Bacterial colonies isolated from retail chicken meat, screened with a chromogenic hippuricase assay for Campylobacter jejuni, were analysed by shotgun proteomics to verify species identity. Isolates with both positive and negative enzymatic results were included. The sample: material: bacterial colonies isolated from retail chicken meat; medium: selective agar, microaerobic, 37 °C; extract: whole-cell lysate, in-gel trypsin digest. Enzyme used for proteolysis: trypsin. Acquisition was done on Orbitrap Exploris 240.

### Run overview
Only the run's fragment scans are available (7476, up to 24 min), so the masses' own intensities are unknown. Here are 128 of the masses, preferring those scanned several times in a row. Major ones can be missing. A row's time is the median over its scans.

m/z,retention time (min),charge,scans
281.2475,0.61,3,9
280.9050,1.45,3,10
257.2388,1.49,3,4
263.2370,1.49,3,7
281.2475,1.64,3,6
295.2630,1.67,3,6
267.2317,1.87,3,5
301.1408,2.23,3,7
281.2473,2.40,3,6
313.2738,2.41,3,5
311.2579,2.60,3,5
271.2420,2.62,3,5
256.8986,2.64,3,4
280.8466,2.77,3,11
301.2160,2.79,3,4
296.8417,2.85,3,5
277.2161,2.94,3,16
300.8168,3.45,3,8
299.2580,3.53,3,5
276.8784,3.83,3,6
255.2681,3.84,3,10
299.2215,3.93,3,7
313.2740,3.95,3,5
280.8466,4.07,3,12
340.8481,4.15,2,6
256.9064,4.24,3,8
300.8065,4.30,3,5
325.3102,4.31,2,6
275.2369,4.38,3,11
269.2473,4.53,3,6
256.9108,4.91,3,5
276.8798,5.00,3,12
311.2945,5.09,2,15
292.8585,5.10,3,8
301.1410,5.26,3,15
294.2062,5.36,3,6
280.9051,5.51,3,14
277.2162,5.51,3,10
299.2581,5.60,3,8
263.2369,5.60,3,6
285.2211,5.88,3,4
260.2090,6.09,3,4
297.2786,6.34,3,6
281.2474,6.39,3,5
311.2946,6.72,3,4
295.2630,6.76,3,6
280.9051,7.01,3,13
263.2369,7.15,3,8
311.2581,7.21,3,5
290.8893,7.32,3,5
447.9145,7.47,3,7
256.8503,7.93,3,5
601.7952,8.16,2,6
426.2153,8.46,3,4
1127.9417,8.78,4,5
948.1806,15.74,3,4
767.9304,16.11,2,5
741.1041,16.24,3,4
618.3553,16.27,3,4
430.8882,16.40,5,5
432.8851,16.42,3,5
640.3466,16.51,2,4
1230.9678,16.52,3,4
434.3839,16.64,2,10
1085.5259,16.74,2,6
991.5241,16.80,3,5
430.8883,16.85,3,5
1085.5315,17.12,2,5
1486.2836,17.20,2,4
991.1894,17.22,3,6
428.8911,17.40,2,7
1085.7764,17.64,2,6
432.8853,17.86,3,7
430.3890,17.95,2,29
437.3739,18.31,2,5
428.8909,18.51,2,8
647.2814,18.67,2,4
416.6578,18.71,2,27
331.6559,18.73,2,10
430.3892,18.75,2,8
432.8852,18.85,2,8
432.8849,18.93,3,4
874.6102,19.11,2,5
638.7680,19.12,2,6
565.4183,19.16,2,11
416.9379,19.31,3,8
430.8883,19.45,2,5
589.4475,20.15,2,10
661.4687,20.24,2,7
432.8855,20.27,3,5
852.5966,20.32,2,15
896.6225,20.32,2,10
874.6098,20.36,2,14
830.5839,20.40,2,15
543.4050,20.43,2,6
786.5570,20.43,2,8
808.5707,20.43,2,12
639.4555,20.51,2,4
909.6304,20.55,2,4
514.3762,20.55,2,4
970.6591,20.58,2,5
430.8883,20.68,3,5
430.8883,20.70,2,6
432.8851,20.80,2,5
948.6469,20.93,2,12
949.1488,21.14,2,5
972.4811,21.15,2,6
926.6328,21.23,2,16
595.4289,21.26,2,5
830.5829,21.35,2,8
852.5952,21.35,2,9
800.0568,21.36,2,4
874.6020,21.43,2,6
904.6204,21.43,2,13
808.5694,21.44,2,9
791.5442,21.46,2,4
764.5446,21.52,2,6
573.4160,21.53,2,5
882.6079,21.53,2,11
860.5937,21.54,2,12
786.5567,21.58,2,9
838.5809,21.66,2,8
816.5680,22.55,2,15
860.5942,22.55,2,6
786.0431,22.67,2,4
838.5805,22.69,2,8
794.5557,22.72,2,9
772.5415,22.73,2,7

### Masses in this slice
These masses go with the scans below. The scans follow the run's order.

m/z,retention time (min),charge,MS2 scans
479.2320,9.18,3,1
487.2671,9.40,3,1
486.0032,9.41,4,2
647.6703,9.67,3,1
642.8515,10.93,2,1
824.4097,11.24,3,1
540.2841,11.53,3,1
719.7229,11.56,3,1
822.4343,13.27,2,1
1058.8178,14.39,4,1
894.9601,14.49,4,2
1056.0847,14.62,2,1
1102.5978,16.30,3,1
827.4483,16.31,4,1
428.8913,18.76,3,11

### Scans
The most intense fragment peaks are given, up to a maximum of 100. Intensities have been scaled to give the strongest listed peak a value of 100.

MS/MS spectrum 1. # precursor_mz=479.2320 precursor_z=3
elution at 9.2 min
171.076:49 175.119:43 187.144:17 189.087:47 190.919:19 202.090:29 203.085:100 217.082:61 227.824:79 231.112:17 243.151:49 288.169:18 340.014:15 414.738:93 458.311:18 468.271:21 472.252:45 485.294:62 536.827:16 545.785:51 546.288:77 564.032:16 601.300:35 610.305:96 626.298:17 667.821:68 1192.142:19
Marked peaks:
175.12  y1 +R
485.29  y4 +PGR
243.15  y4^2
414.74  y7^2 +TIE
472.25  y8^2 +D
545.79  y9^2 +F
610.31  y10^2 +E
667.82  y11^2 +D
217.08  b2 +TD
468.27  y4-NH3
601.30  y10-H2O^2
189.09  a2
Proposed peptide: TDEFDTIEPGRR
Chance of being right: 99%
Could also be: n/a

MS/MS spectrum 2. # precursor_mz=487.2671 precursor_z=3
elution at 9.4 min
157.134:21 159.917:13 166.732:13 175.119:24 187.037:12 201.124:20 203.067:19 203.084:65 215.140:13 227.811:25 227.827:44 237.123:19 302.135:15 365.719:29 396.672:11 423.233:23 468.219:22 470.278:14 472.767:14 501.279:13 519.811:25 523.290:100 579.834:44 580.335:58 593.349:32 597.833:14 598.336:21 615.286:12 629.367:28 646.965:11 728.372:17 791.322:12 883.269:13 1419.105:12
Marked peaks:
175.12  y1 +R
365.72  y6^2
423.23  y7^2 +D
472.77  y8^2 +V
523.29  y9^2 +T
579.83  y10^2 +L
629.37  y11^2 +V
203.07  b2 +SD
302.14  b3 +V
580.34  y10^2 M+1
Proposed peptide: SDVLTVDNVSVRR
Chance of being right: 99%
Could also be: n/a

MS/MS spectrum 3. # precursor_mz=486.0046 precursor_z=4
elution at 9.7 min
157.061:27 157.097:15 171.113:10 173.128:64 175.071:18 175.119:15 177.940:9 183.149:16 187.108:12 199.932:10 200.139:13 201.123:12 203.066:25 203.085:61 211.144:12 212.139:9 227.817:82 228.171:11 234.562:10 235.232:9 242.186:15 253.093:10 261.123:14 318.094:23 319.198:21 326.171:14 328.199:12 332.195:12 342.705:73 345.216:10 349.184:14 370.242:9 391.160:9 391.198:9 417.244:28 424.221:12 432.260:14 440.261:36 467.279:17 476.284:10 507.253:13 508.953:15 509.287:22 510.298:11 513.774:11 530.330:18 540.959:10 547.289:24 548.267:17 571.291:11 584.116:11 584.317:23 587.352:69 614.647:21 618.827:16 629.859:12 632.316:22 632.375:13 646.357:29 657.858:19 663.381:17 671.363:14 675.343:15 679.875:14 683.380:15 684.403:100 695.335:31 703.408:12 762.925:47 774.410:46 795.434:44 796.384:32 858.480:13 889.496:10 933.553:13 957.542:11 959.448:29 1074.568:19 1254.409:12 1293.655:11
Marked peaks:
319.20  y3 +TAK
548.27  y5 +ND
695.34  y6 +F
796.38  y7 +T
959.45  y8 +Y
657.86  y11^2 +KVK
762.93  y13^2 +PL
508.95  y13^3
614.65  y16^3 +SDD
187.11  b2 +VS
200.14  y2-H2O
201.12  y2-NH3
509.29  y13^3 M+1
Proposed peptide: VSDDPLKVKYTFNDTAK
Chance of being right: 99%
Could also be: n/a
Probable co-eluting peptide: VGVKFDQPGLGNVK/3 at m/z 486.61, with b2 157.10, y4 417.24, y5 530.33, y6 587.35, b6 646.36, y7 684.40, b7 774.41

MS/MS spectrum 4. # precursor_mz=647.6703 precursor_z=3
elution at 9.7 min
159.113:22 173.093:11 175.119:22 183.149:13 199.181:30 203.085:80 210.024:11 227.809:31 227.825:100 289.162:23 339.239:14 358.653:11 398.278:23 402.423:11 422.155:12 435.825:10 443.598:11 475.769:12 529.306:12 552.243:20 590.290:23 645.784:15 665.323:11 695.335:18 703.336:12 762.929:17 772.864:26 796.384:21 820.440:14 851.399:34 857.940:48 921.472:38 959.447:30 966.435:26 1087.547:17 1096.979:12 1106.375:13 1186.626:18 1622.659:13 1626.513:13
The same neutral mass as scan 3, in a different charge state and at about the same time. Recurring here: that scan's y6, y7, y8 and y13^2.
Marked peaks:
695.34  y6
796.38  y7 +T
959.45  y8 +Y
1087.55  y9 +K
1186.63  y10 +V
762.93  y13^2 +PLK
820.44  y14^2 +D
921.47  y16^2 +SD
159.11  a2
339.24  PLK internal
Proposed peptide: VSDDPLKVKYTFNDTAK
Chance of being right: 99%
Could also be: n/a

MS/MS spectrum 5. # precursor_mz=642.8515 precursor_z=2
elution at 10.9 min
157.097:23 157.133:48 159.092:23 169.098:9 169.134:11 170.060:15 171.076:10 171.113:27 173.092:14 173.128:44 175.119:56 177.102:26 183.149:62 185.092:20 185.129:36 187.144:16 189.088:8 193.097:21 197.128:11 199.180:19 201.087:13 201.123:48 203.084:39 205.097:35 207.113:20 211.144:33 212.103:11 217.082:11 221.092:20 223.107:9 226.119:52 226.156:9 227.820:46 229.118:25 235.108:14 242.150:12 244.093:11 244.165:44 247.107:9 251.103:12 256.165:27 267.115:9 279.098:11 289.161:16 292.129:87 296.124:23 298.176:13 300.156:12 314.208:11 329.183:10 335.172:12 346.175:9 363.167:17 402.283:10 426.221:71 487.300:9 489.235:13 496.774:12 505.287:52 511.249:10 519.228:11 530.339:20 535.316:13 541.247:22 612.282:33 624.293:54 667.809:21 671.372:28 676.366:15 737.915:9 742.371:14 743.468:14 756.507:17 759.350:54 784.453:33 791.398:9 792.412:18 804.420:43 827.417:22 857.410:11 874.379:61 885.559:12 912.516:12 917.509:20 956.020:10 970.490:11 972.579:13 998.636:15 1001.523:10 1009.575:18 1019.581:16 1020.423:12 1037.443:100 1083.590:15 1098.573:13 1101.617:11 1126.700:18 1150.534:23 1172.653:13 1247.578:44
Marked peaks:
244.17  y2 +PK
671.37  y7
784.45  y8 +I
912.52  y9 +Q
1009.58  y10 +P
505.29  y10^2
205.10  b2 +GF
970.49  b10
226.16  y2-H2O
298.18  y3-NH3
496.77  y10-NH3^2
177.10  a2
Proposed peptide: GFAPQIGDIAAPK
Chance of being right: 90%
Could also be: n/a
Probable co-eluting peptide: LAALIQSEITAR/2 at m/z 643.38, with y1 175.12, b2 185.13, b3 256.17, y6 676.37, y7 804.42, y8 917.51

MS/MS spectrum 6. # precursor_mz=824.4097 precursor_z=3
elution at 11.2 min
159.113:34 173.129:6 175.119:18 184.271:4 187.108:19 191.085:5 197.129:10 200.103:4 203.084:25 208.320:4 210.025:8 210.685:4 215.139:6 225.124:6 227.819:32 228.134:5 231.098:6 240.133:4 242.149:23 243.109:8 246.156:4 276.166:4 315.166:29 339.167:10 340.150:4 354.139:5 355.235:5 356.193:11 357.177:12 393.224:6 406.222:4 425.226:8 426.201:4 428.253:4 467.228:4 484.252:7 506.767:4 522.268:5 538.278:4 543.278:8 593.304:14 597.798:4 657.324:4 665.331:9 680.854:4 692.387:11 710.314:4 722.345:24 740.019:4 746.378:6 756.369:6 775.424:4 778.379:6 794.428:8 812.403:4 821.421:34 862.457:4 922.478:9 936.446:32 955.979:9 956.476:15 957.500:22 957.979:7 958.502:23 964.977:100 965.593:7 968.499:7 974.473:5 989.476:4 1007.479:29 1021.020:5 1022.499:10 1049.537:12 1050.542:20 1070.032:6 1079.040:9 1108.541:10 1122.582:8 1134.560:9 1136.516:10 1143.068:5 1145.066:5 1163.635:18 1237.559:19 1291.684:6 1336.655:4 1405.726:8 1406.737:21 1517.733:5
Marked peaks:
175.12  y1 +R
246.16  y2 +A
393.22  y3 +F
522.27  y4 +E
593.30  y5 +A
722.35  y6 +E
821.42  y7 +V
936.45  y8 +D
1007.48  y9 +A
1136.52  y10 +E
1237.56  y11 +T
964.98  y18^2
1022.50  y19^2 +D
1079.04  y20^2 +L
1143.07  y21^2 +Q
187.11  b2 +SV
315.17  b3 +Q
428.25  b4 +L
543.28  b5 +D
484.25  b9^2
989.48  y9-H2O
955.98  y18-H2O^2
956.48  y18-NH3^2
1070.03  y20-H2O^2
1134.56  y21-NH3^2
159.11  a2
197.13  LT-H2O internal
215.14  LT internal
228.13  VQ internal
231.10  TE internal
242.15  QL internal
357.18  QLD internal
425.23  PGRN internal
Proposed peptide: SVQLDPGRNPGLTEADVEAEFAR
Chance of being right: 99%
Could also be: n/a

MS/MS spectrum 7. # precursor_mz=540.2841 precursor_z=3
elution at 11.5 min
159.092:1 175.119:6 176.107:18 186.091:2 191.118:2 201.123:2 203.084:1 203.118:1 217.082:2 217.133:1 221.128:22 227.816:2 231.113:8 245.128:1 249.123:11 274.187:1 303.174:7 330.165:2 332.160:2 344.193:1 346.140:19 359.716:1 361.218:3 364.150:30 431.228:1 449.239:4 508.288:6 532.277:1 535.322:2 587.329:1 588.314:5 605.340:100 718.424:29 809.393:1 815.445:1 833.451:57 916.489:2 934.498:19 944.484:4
Marked peaks:
535.32  y5
809.39  b8
191.12  a2
Proposed peptide: AFGHPIADFQGIAFK
Chance of being right: 60%
Could also be: n/a

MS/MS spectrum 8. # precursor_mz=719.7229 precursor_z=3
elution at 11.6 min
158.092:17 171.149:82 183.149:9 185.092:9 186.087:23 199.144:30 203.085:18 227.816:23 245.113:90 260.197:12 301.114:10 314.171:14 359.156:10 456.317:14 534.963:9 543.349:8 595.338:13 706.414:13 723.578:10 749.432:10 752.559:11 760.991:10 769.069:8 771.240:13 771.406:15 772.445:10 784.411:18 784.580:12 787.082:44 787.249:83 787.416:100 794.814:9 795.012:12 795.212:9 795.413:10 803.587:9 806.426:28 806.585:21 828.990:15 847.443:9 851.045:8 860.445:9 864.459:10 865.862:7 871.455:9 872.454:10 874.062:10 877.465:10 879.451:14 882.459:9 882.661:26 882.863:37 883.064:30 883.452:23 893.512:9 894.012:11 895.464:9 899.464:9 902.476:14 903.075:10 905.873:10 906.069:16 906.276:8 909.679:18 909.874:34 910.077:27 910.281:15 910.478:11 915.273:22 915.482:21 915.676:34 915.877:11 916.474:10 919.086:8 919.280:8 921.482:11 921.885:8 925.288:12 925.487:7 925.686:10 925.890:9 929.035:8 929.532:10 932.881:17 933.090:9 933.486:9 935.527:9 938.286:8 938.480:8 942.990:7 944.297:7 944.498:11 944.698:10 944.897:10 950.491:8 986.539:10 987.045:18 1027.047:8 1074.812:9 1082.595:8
Marked peaks:
260.20  y2 +LK
456.32  y4 +PV
543.35  y5 +S
706.41  y6 +Y
772.45  y14^2
828.99  y15^2 +I
893.51  y16^2 +E
929.04  y17^2 +A
986.54  y18^2 +D
186.09  b2 +NA
301.11  b3 +D
158.09  a2
894.01  y16^2 M+1
929.53  y17^2 M+1
987.05  y18^2 M+1
Proposed peptide: NADAEIGRIPVDSIYSPVLK
Chance of being right: 90%
Could also be: n/a

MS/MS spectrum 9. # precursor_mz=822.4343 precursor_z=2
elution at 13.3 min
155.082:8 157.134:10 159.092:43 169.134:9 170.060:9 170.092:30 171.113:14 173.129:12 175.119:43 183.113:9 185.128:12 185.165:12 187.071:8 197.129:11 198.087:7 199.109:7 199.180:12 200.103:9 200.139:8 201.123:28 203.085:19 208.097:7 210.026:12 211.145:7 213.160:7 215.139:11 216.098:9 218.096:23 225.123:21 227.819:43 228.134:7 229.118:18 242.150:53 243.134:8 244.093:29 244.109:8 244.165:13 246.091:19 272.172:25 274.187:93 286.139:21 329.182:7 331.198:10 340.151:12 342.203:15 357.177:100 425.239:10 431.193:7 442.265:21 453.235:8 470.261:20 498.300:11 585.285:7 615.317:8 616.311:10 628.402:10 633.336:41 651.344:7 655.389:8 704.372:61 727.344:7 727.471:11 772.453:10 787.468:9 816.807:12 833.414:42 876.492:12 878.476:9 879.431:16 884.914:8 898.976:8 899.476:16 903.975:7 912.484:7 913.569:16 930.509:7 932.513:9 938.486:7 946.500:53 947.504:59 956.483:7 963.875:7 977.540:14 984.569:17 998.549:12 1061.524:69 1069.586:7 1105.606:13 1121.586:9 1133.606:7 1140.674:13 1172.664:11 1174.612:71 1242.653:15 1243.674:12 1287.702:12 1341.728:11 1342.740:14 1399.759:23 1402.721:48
Marked peaks:
175.12  y1 +R
274.19  y2 +V
633.34  y5 +PFD
704.37  y6 +A
833.41  y7 +E
946.50  y8 +L
1061.52  y9 +D
1174.61  y10 +L
1287.70  y11 +I
1402.72  y12 +D
242.15  b2 +LQ
357.18  b3 +D
470.26  b4 +I
616.31  y5-NH3
225.12  b2-NH3
340.15  b3-NH3
453.24  b4-NH3
329.18  a3
442.27  a4
201.12  DI-CO internal
215.14  LE-CO internal
216.10  QD-CO internal
229.12  DI internal
243.13  LE internal
244.09  QD internal
342.20  DIL internal
431.19  APFD internal
947.50  y8 M+1
Proposed peptide: LQDILDLEAPFDVR
Chance of being right: 99%
Could also be: n/a
Probable co-eluting peptide: WGQTAFDDFKVVPPGMGIVHQVNIEYLAR/4 at m/z 822.67, with b2 244.11, y5 651.34, y7 878.48, y8 977.54, y9 1105.61, y10 1242.65, y11 1341.73

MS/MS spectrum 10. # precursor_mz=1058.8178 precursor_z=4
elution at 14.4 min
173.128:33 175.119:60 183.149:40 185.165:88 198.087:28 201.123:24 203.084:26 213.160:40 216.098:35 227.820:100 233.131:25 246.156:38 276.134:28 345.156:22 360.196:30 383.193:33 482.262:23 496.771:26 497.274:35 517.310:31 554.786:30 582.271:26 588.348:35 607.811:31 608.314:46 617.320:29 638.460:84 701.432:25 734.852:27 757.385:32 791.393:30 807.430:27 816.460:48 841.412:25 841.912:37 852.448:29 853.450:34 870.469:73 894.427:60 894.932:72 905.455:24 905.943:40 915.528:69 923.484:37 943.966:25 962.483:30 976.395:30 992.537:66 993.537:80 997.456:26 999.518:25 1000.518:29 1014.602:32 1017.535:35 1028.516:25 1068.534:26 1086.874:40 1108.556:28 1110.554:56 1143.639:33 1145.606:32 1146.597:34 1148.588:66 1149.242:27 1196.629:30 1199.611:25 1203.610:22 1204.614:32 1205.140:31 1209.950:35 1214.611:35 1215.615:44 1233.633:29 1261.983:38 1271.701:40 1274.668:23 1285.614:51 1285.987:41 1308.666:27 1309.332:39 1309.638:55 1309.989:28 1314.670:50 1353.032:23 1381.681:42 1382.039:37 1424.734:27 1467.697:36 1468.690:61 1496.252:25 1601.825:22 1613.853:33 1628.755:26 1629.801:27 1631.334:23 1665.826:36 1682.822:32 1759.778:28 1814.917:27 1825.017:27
Marked peaks: none made
Proposed peptide: no peptide assigned

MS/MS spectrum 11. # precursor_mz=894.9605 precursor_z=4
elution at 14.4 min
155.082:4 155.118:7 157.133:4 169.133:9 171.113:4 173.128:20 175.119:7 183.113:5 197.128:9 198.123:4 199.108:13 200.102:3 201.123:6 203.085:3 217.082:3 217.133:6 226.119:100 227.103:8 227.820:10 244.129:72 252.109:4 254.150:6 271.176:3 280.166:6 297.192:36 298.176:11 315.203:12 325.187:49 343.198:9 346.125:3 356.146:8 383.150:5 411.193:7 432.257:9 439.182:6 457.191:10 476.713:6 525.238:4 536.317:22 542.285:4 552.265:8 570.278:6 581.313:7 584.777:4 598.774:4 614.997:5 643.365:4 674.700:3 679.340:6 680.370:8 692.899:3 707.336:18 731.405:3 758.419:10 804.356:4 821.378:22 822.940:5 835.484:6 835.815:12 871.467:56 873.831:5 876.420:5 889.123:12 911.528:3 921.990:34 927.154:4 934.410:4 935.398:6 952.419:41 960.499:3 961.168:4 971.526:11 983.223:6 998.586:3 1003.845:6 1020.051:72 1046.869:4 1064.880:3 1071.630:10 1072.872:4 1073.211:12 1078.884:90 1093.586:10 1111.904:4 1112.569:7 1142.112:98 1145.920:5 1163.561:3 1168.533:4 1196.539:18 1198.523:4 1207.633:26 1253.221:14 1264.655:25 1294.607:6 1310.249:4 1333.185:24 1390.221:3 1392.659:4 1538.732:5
Marked peaks:
175.12  y1 +R
432.26  y4 +AVS
731.41  y7 +AVE
1071.63  y10 +ALR
536.32  y10^2
643.37  y12^2 +VD
692.90  y13^2 +V
758.42  y14^2 +M
822.94  y15^2 +E
871.47  y16^2 +P
581.31  y16^3
921.99  y17^2 +T
615.00  y17^3
971.53  y18^2 +V
1020.05  y19^2 +P
680.37  y19^3
1093.59  y20^2 +F
1142.11  y21^2 +P
1207.63  y22^2 +M
1264.66  y23^2 +N
1333.19  y24^2 +H
889.12  y24^3
960.50  y26^3 +TI
1078.88  y29^3 +PEE
1111.90  y30^3 +V
244.13  b3 +AAT
343.20  b4 +V
1163.56  b11
1294.61  b12 +M
1538.73  b14 +PF
1072.87  b30^3
226.12  b3-H2O
325.19  b4-H2O
315.20  a4
169.13  VP-CO internal
171.11  AV internal
173.13  TV-CO internal
183.11  TV-H2O internal
197.13  VP internal
199.11  TP internal
201.12  TV internal
227.10  PE internal
252.11  HN internal
280.17  TVP-H2O internal
298.18  TVP internal
356.15  PEE internal
383.15  HNM internal
457.19  PEET internal
570.28  PEETI internal
707.34  PEETIH internal
1073.21  b30^3 M+1
Proposed peptide: AATVPEETIHNMPFPVTPEMVVDALRAVEAVSR
Chance of being right: 99%
Could also be: n/a

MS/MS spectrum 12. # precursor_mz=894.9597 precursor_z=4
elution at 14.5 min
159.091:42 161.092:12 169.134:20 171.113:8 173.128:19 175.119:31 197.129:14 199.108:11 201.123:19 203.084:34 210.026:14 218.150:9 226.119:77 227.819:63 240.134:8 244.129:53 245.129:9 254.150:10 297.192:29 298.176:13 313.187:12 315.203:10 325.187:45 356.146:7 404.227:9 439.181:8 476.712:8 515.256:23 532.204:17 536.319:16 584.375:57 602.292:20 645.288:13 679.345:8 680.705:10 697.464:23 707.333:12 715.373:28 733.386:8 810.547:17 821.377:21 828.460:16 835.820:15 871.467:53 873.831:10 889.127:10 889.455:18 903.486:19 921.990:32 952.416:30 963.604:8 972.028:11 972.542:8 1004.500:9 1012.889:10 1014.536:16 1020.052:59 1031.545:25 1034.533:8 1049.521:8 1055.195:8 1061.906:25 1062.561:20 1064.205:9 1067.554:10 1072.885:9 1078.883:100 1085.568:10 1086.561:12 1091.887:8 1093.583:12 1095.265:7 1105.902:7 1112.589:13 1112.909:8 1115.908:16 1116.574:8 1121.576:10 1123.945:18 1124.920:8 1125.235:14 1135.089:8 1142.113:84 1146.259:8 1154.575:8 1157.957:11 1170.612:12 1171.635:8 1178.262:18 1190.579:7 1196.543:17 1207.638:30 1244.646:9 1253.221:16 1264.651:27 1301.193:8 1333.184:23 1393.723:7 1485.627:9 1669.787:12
The same precursor as scan 11 and at about the same time. Recurring here: scan 11's y19^2, y20^2, y21^2, y22^2, y23^2, y24^2, y24^3 and y29^3.
Marked peaks:
175.12  y1 +R
536.32  y10^2
871.47  y16^2
921.99  y17^2 +T
1020.05  y19^2 +PV
1093.58  y20^2 +F
1142.11  y21^2 +P
1207.64  y22^2 +M
1264.65  y23^2 +N
1333.18  y24^2 +H
889.13  y24^3
1078.88  y29^3
244.13  b3 +AAT
1049.52  b10
1072.89  b30^3
1105.90  b31^3 +V
226.12  b3-H2O
325.19  b4-H2O
298.18  TVP internal
356.15  PEE internal
707.33  PEETIH internal
889.46  y24^3 M+1
Proposed peptide: AATVPEETIHNMPFPVTPEMVVDALRAVEAVSR
Chance of being right: 90%
Could also be: n/a

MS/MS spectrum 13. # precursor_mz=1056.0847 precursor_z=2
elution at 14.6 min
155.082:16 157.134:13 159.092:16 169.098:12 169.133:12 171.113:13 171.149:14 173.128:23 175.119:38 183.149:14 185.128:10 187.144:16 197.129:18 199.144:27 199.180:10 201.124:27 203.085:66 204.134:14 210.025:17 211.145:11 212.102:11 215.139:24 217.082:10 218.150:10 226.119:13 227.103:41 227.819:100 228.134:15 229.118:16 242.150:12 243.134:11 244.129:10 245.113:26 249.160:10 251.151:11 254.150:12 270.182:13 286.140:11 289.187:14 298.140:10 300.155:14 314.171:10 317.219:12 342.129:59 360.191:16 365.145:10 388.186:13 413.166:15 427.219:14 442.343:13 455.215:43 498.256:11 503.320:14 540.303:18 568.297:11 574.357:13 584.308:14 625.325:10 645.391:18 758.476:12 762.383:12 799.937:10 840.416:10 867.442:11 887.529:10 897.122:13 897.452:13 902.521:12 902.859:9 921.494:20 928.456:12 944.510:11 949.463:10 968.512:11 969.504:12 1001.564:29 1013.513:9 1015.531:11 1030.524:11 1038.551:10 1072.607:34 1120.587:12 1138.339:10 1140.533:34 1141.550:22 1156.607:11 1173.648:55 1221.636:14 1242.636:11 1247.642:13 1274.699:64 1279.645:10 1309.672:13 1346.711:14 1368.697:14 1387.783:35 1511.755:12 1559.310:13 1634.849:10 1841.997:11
Marked peaks:
218.15  y2 +AK
289.19  y3 +A
503.32  y5 +TI
574.36  y6 +A
645.39  y7 +A
758.48  y8 +I
887.53  y9 +E
1001.56  y10 +N
1072.61  y11 +A
1173.65  y12 +T
1274.70  y13 +T
1387.78  y14 +L
1842.00  y18
921.49  y18^2
199.14  b2 +VV
270.18  b3 +A
201.12  y2-NH3
799.94  y16-NH3^2
171.15  a2
226.12  AAT-H2O internal
244.13  AAT internal
298.14  APE internal
314.17  EIA internal
342.13  PED internal
388.19  TTAN internal
413.17  APED internal
455.22  PEDL internal
568.30  PEDLL internal
Proposed peptide: VVAPEDLLTTANEIAATIAAK
Chance of being right: 99%
Could also be: n/a

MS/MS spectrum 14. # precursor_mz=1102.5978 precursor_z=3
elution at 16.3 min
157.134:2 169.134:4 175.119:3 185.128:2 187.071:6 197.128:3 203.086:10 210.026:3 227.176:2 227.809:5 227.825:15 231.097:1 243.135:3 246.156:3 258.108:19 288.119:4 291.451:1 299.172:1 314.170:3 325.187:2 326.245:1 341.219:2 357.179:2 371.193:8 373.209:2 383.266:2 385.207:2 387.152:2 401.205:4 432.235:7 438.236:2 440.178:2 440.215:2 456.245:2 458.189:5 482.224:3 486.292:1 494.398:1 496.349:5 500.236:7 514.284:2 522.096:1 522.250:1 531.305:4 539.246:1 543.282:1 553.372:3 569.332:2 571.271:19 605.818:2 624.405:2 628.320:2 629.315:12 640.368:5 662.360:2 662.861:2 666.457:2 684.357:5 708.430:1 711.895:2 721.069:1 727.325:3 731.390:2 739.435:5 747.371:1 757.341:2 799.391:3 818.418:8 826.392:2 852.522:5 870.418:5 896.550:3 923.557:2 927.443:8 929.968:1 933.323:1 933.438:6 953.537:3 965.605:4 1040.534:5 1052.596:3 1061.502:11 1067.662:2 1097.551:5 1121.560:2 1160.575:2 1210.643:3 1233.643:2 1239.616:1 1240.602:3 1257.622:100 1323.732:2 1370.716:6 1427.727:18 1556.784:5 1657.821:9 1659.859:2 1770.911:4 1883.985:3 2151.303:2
Marked peaks:
175.12  y1 +R
246.16  y2 +A
432.24  y3 +W
531.31  y4 +V
731.39  y6 +AE
818.42  y7 +S
933.44  y8 +D
1061.50  y9 +Q
1160.58  y10 +V
1257.62  y11 +P
629.32  y11^2
1370.72  y12 +I
1427.73  y13 +G
1556.78  y14 +E
1657.82  y15 +T
1770.91  y16 +I
1883.99  y17 +I
187.07  b2 +DA
258.11  b3 +A
371.19  b4 +I
500.24  b5 +E
571.27  b6 +A
684.36  b7 +I
799.39  b8 +D
870.42  b9 +A
927.44  b10 +G
1040.53  b11 +I
1097.55  b12 +G
1210.64  b13 +L
1323.73  b14 +L
514.28  y4-NH3
401.21  y7-NH3^2
522.25  y9-H2O^2
1239.62  y11-H2O
1240.60  y11-NH3
482.22  b5-H2O
543.28  a6
157.13  AI-CO internal
169.13  PV-CO internal
185.13  AI internal
197.13  PV internal
227.18  LL internal
231.10  TE internal
243.14  IE internal
288.12  TEG internal
299.17  AGIG internal
314.17  AIE internal
325.19  PVQ internal
326.25  LLV internal
341.22  GIGL internal
357.18  IDAG internal
383.27  GLLV internal
385.21  AAIE internal
440.22  PVQD internal
Proposed peptide: DAAIEAIDAGIGLLVIITEGIPVQDSAEVWAR
Chance of being right: 99%
Could also be: n/a

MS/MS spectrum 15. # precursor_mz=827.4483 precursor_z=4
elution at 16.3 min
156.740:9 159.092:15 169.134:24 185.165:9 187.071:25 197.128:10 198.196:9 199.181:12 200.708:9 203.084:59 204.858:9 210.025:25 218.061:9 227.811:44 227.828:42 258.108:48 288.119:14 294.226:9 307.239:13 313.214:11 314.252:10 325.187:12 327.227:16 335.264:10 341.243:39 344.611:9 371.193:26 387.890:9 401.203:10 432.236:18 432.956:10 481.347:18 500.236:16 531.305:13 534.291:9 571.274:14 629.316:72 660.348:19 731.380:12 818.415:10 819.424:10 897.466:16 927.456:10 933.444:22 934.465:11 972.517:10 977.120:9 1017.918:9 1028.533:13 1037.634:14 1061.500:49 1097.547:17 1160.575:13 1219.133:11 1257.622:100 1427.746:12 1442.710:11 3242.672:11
Marked peaks:
432.24  y3 +WAR
531.31  y4 +V
660.35  y5 +E
731.38  y6 +A
818.42  y7 +S
933.44  y8 +D
1061.50  y9 +Q
1160.58  y10 +V
1257.62  y11 +P
629.32  y11^2
187.07  b2 +DA
258.11  b3 +A
371.19  b4 +I
500.24  b5 +E
571.27  b6 +A
1097.55  b12
401.20  y7-NH3^2
169.13  PV-CO internal
197.13  PV internal
288.12  TEG internal
325.19  PVQ internal
159.09  Imm-W
819.42  y7 M+1
Proposed peptide: DAAIEAIDAGIGLLVIITEGIPVQDSAEVWAR selected as M+1
Chance of being right: 99%
Could also be: n/a

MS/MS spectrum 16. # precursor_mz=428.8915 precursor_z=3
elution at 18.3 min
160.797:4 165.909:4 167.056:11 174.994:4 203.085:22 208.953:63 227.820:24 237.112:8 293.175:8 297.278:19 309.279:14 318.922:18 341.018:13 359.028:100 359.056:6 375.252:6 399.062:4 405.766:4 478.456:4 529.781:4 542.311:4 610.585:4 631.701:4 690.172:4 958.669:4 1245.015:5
Marked peaks:
542.31  y5
203.09  b2 +MA
Proposed peptide: MAESAPRRGGPR
Chance of being right: 60%
Could also be: n/a

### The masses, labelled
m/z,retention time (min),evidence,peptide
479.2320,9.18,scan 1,TDEFDTIEPGRR
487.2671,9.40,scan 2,SDVLTVDNVSVRR
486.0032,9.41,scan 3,VSDDPLKVKYTFNDTAK
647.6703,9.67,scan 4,VSDDPLKVKYTFNDTAK
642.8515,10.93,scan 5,GFAPQIGDIAAPK
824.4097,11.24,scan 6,SVQLDPGRNPGLTEADVEAEFAR
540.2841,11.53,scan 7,AFGHPIADFQGIAFK (uncertain)
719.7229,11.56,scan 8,NADAEIGRIPVDSIYSPVLK
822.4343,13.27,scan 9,LQDILDLEAPFDVR
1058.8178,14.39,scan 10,unlabelled
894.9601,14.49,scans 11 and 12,AATVPEETIHNMPFPVTPEMVVDALRAVEAVSR
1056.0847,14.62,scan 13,VVAPEDLLTTANEIAATIAAK
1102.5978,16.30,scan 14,DAAIEAIDAGIGLLVIITEGIPVQDSAEVWAR
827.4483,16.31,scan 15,DAAIEAIDAGIGLLVIITEGIPVQDSAEVWAR selected as M+1
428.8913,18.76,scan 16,MAESAPRRGGPR (uncertain)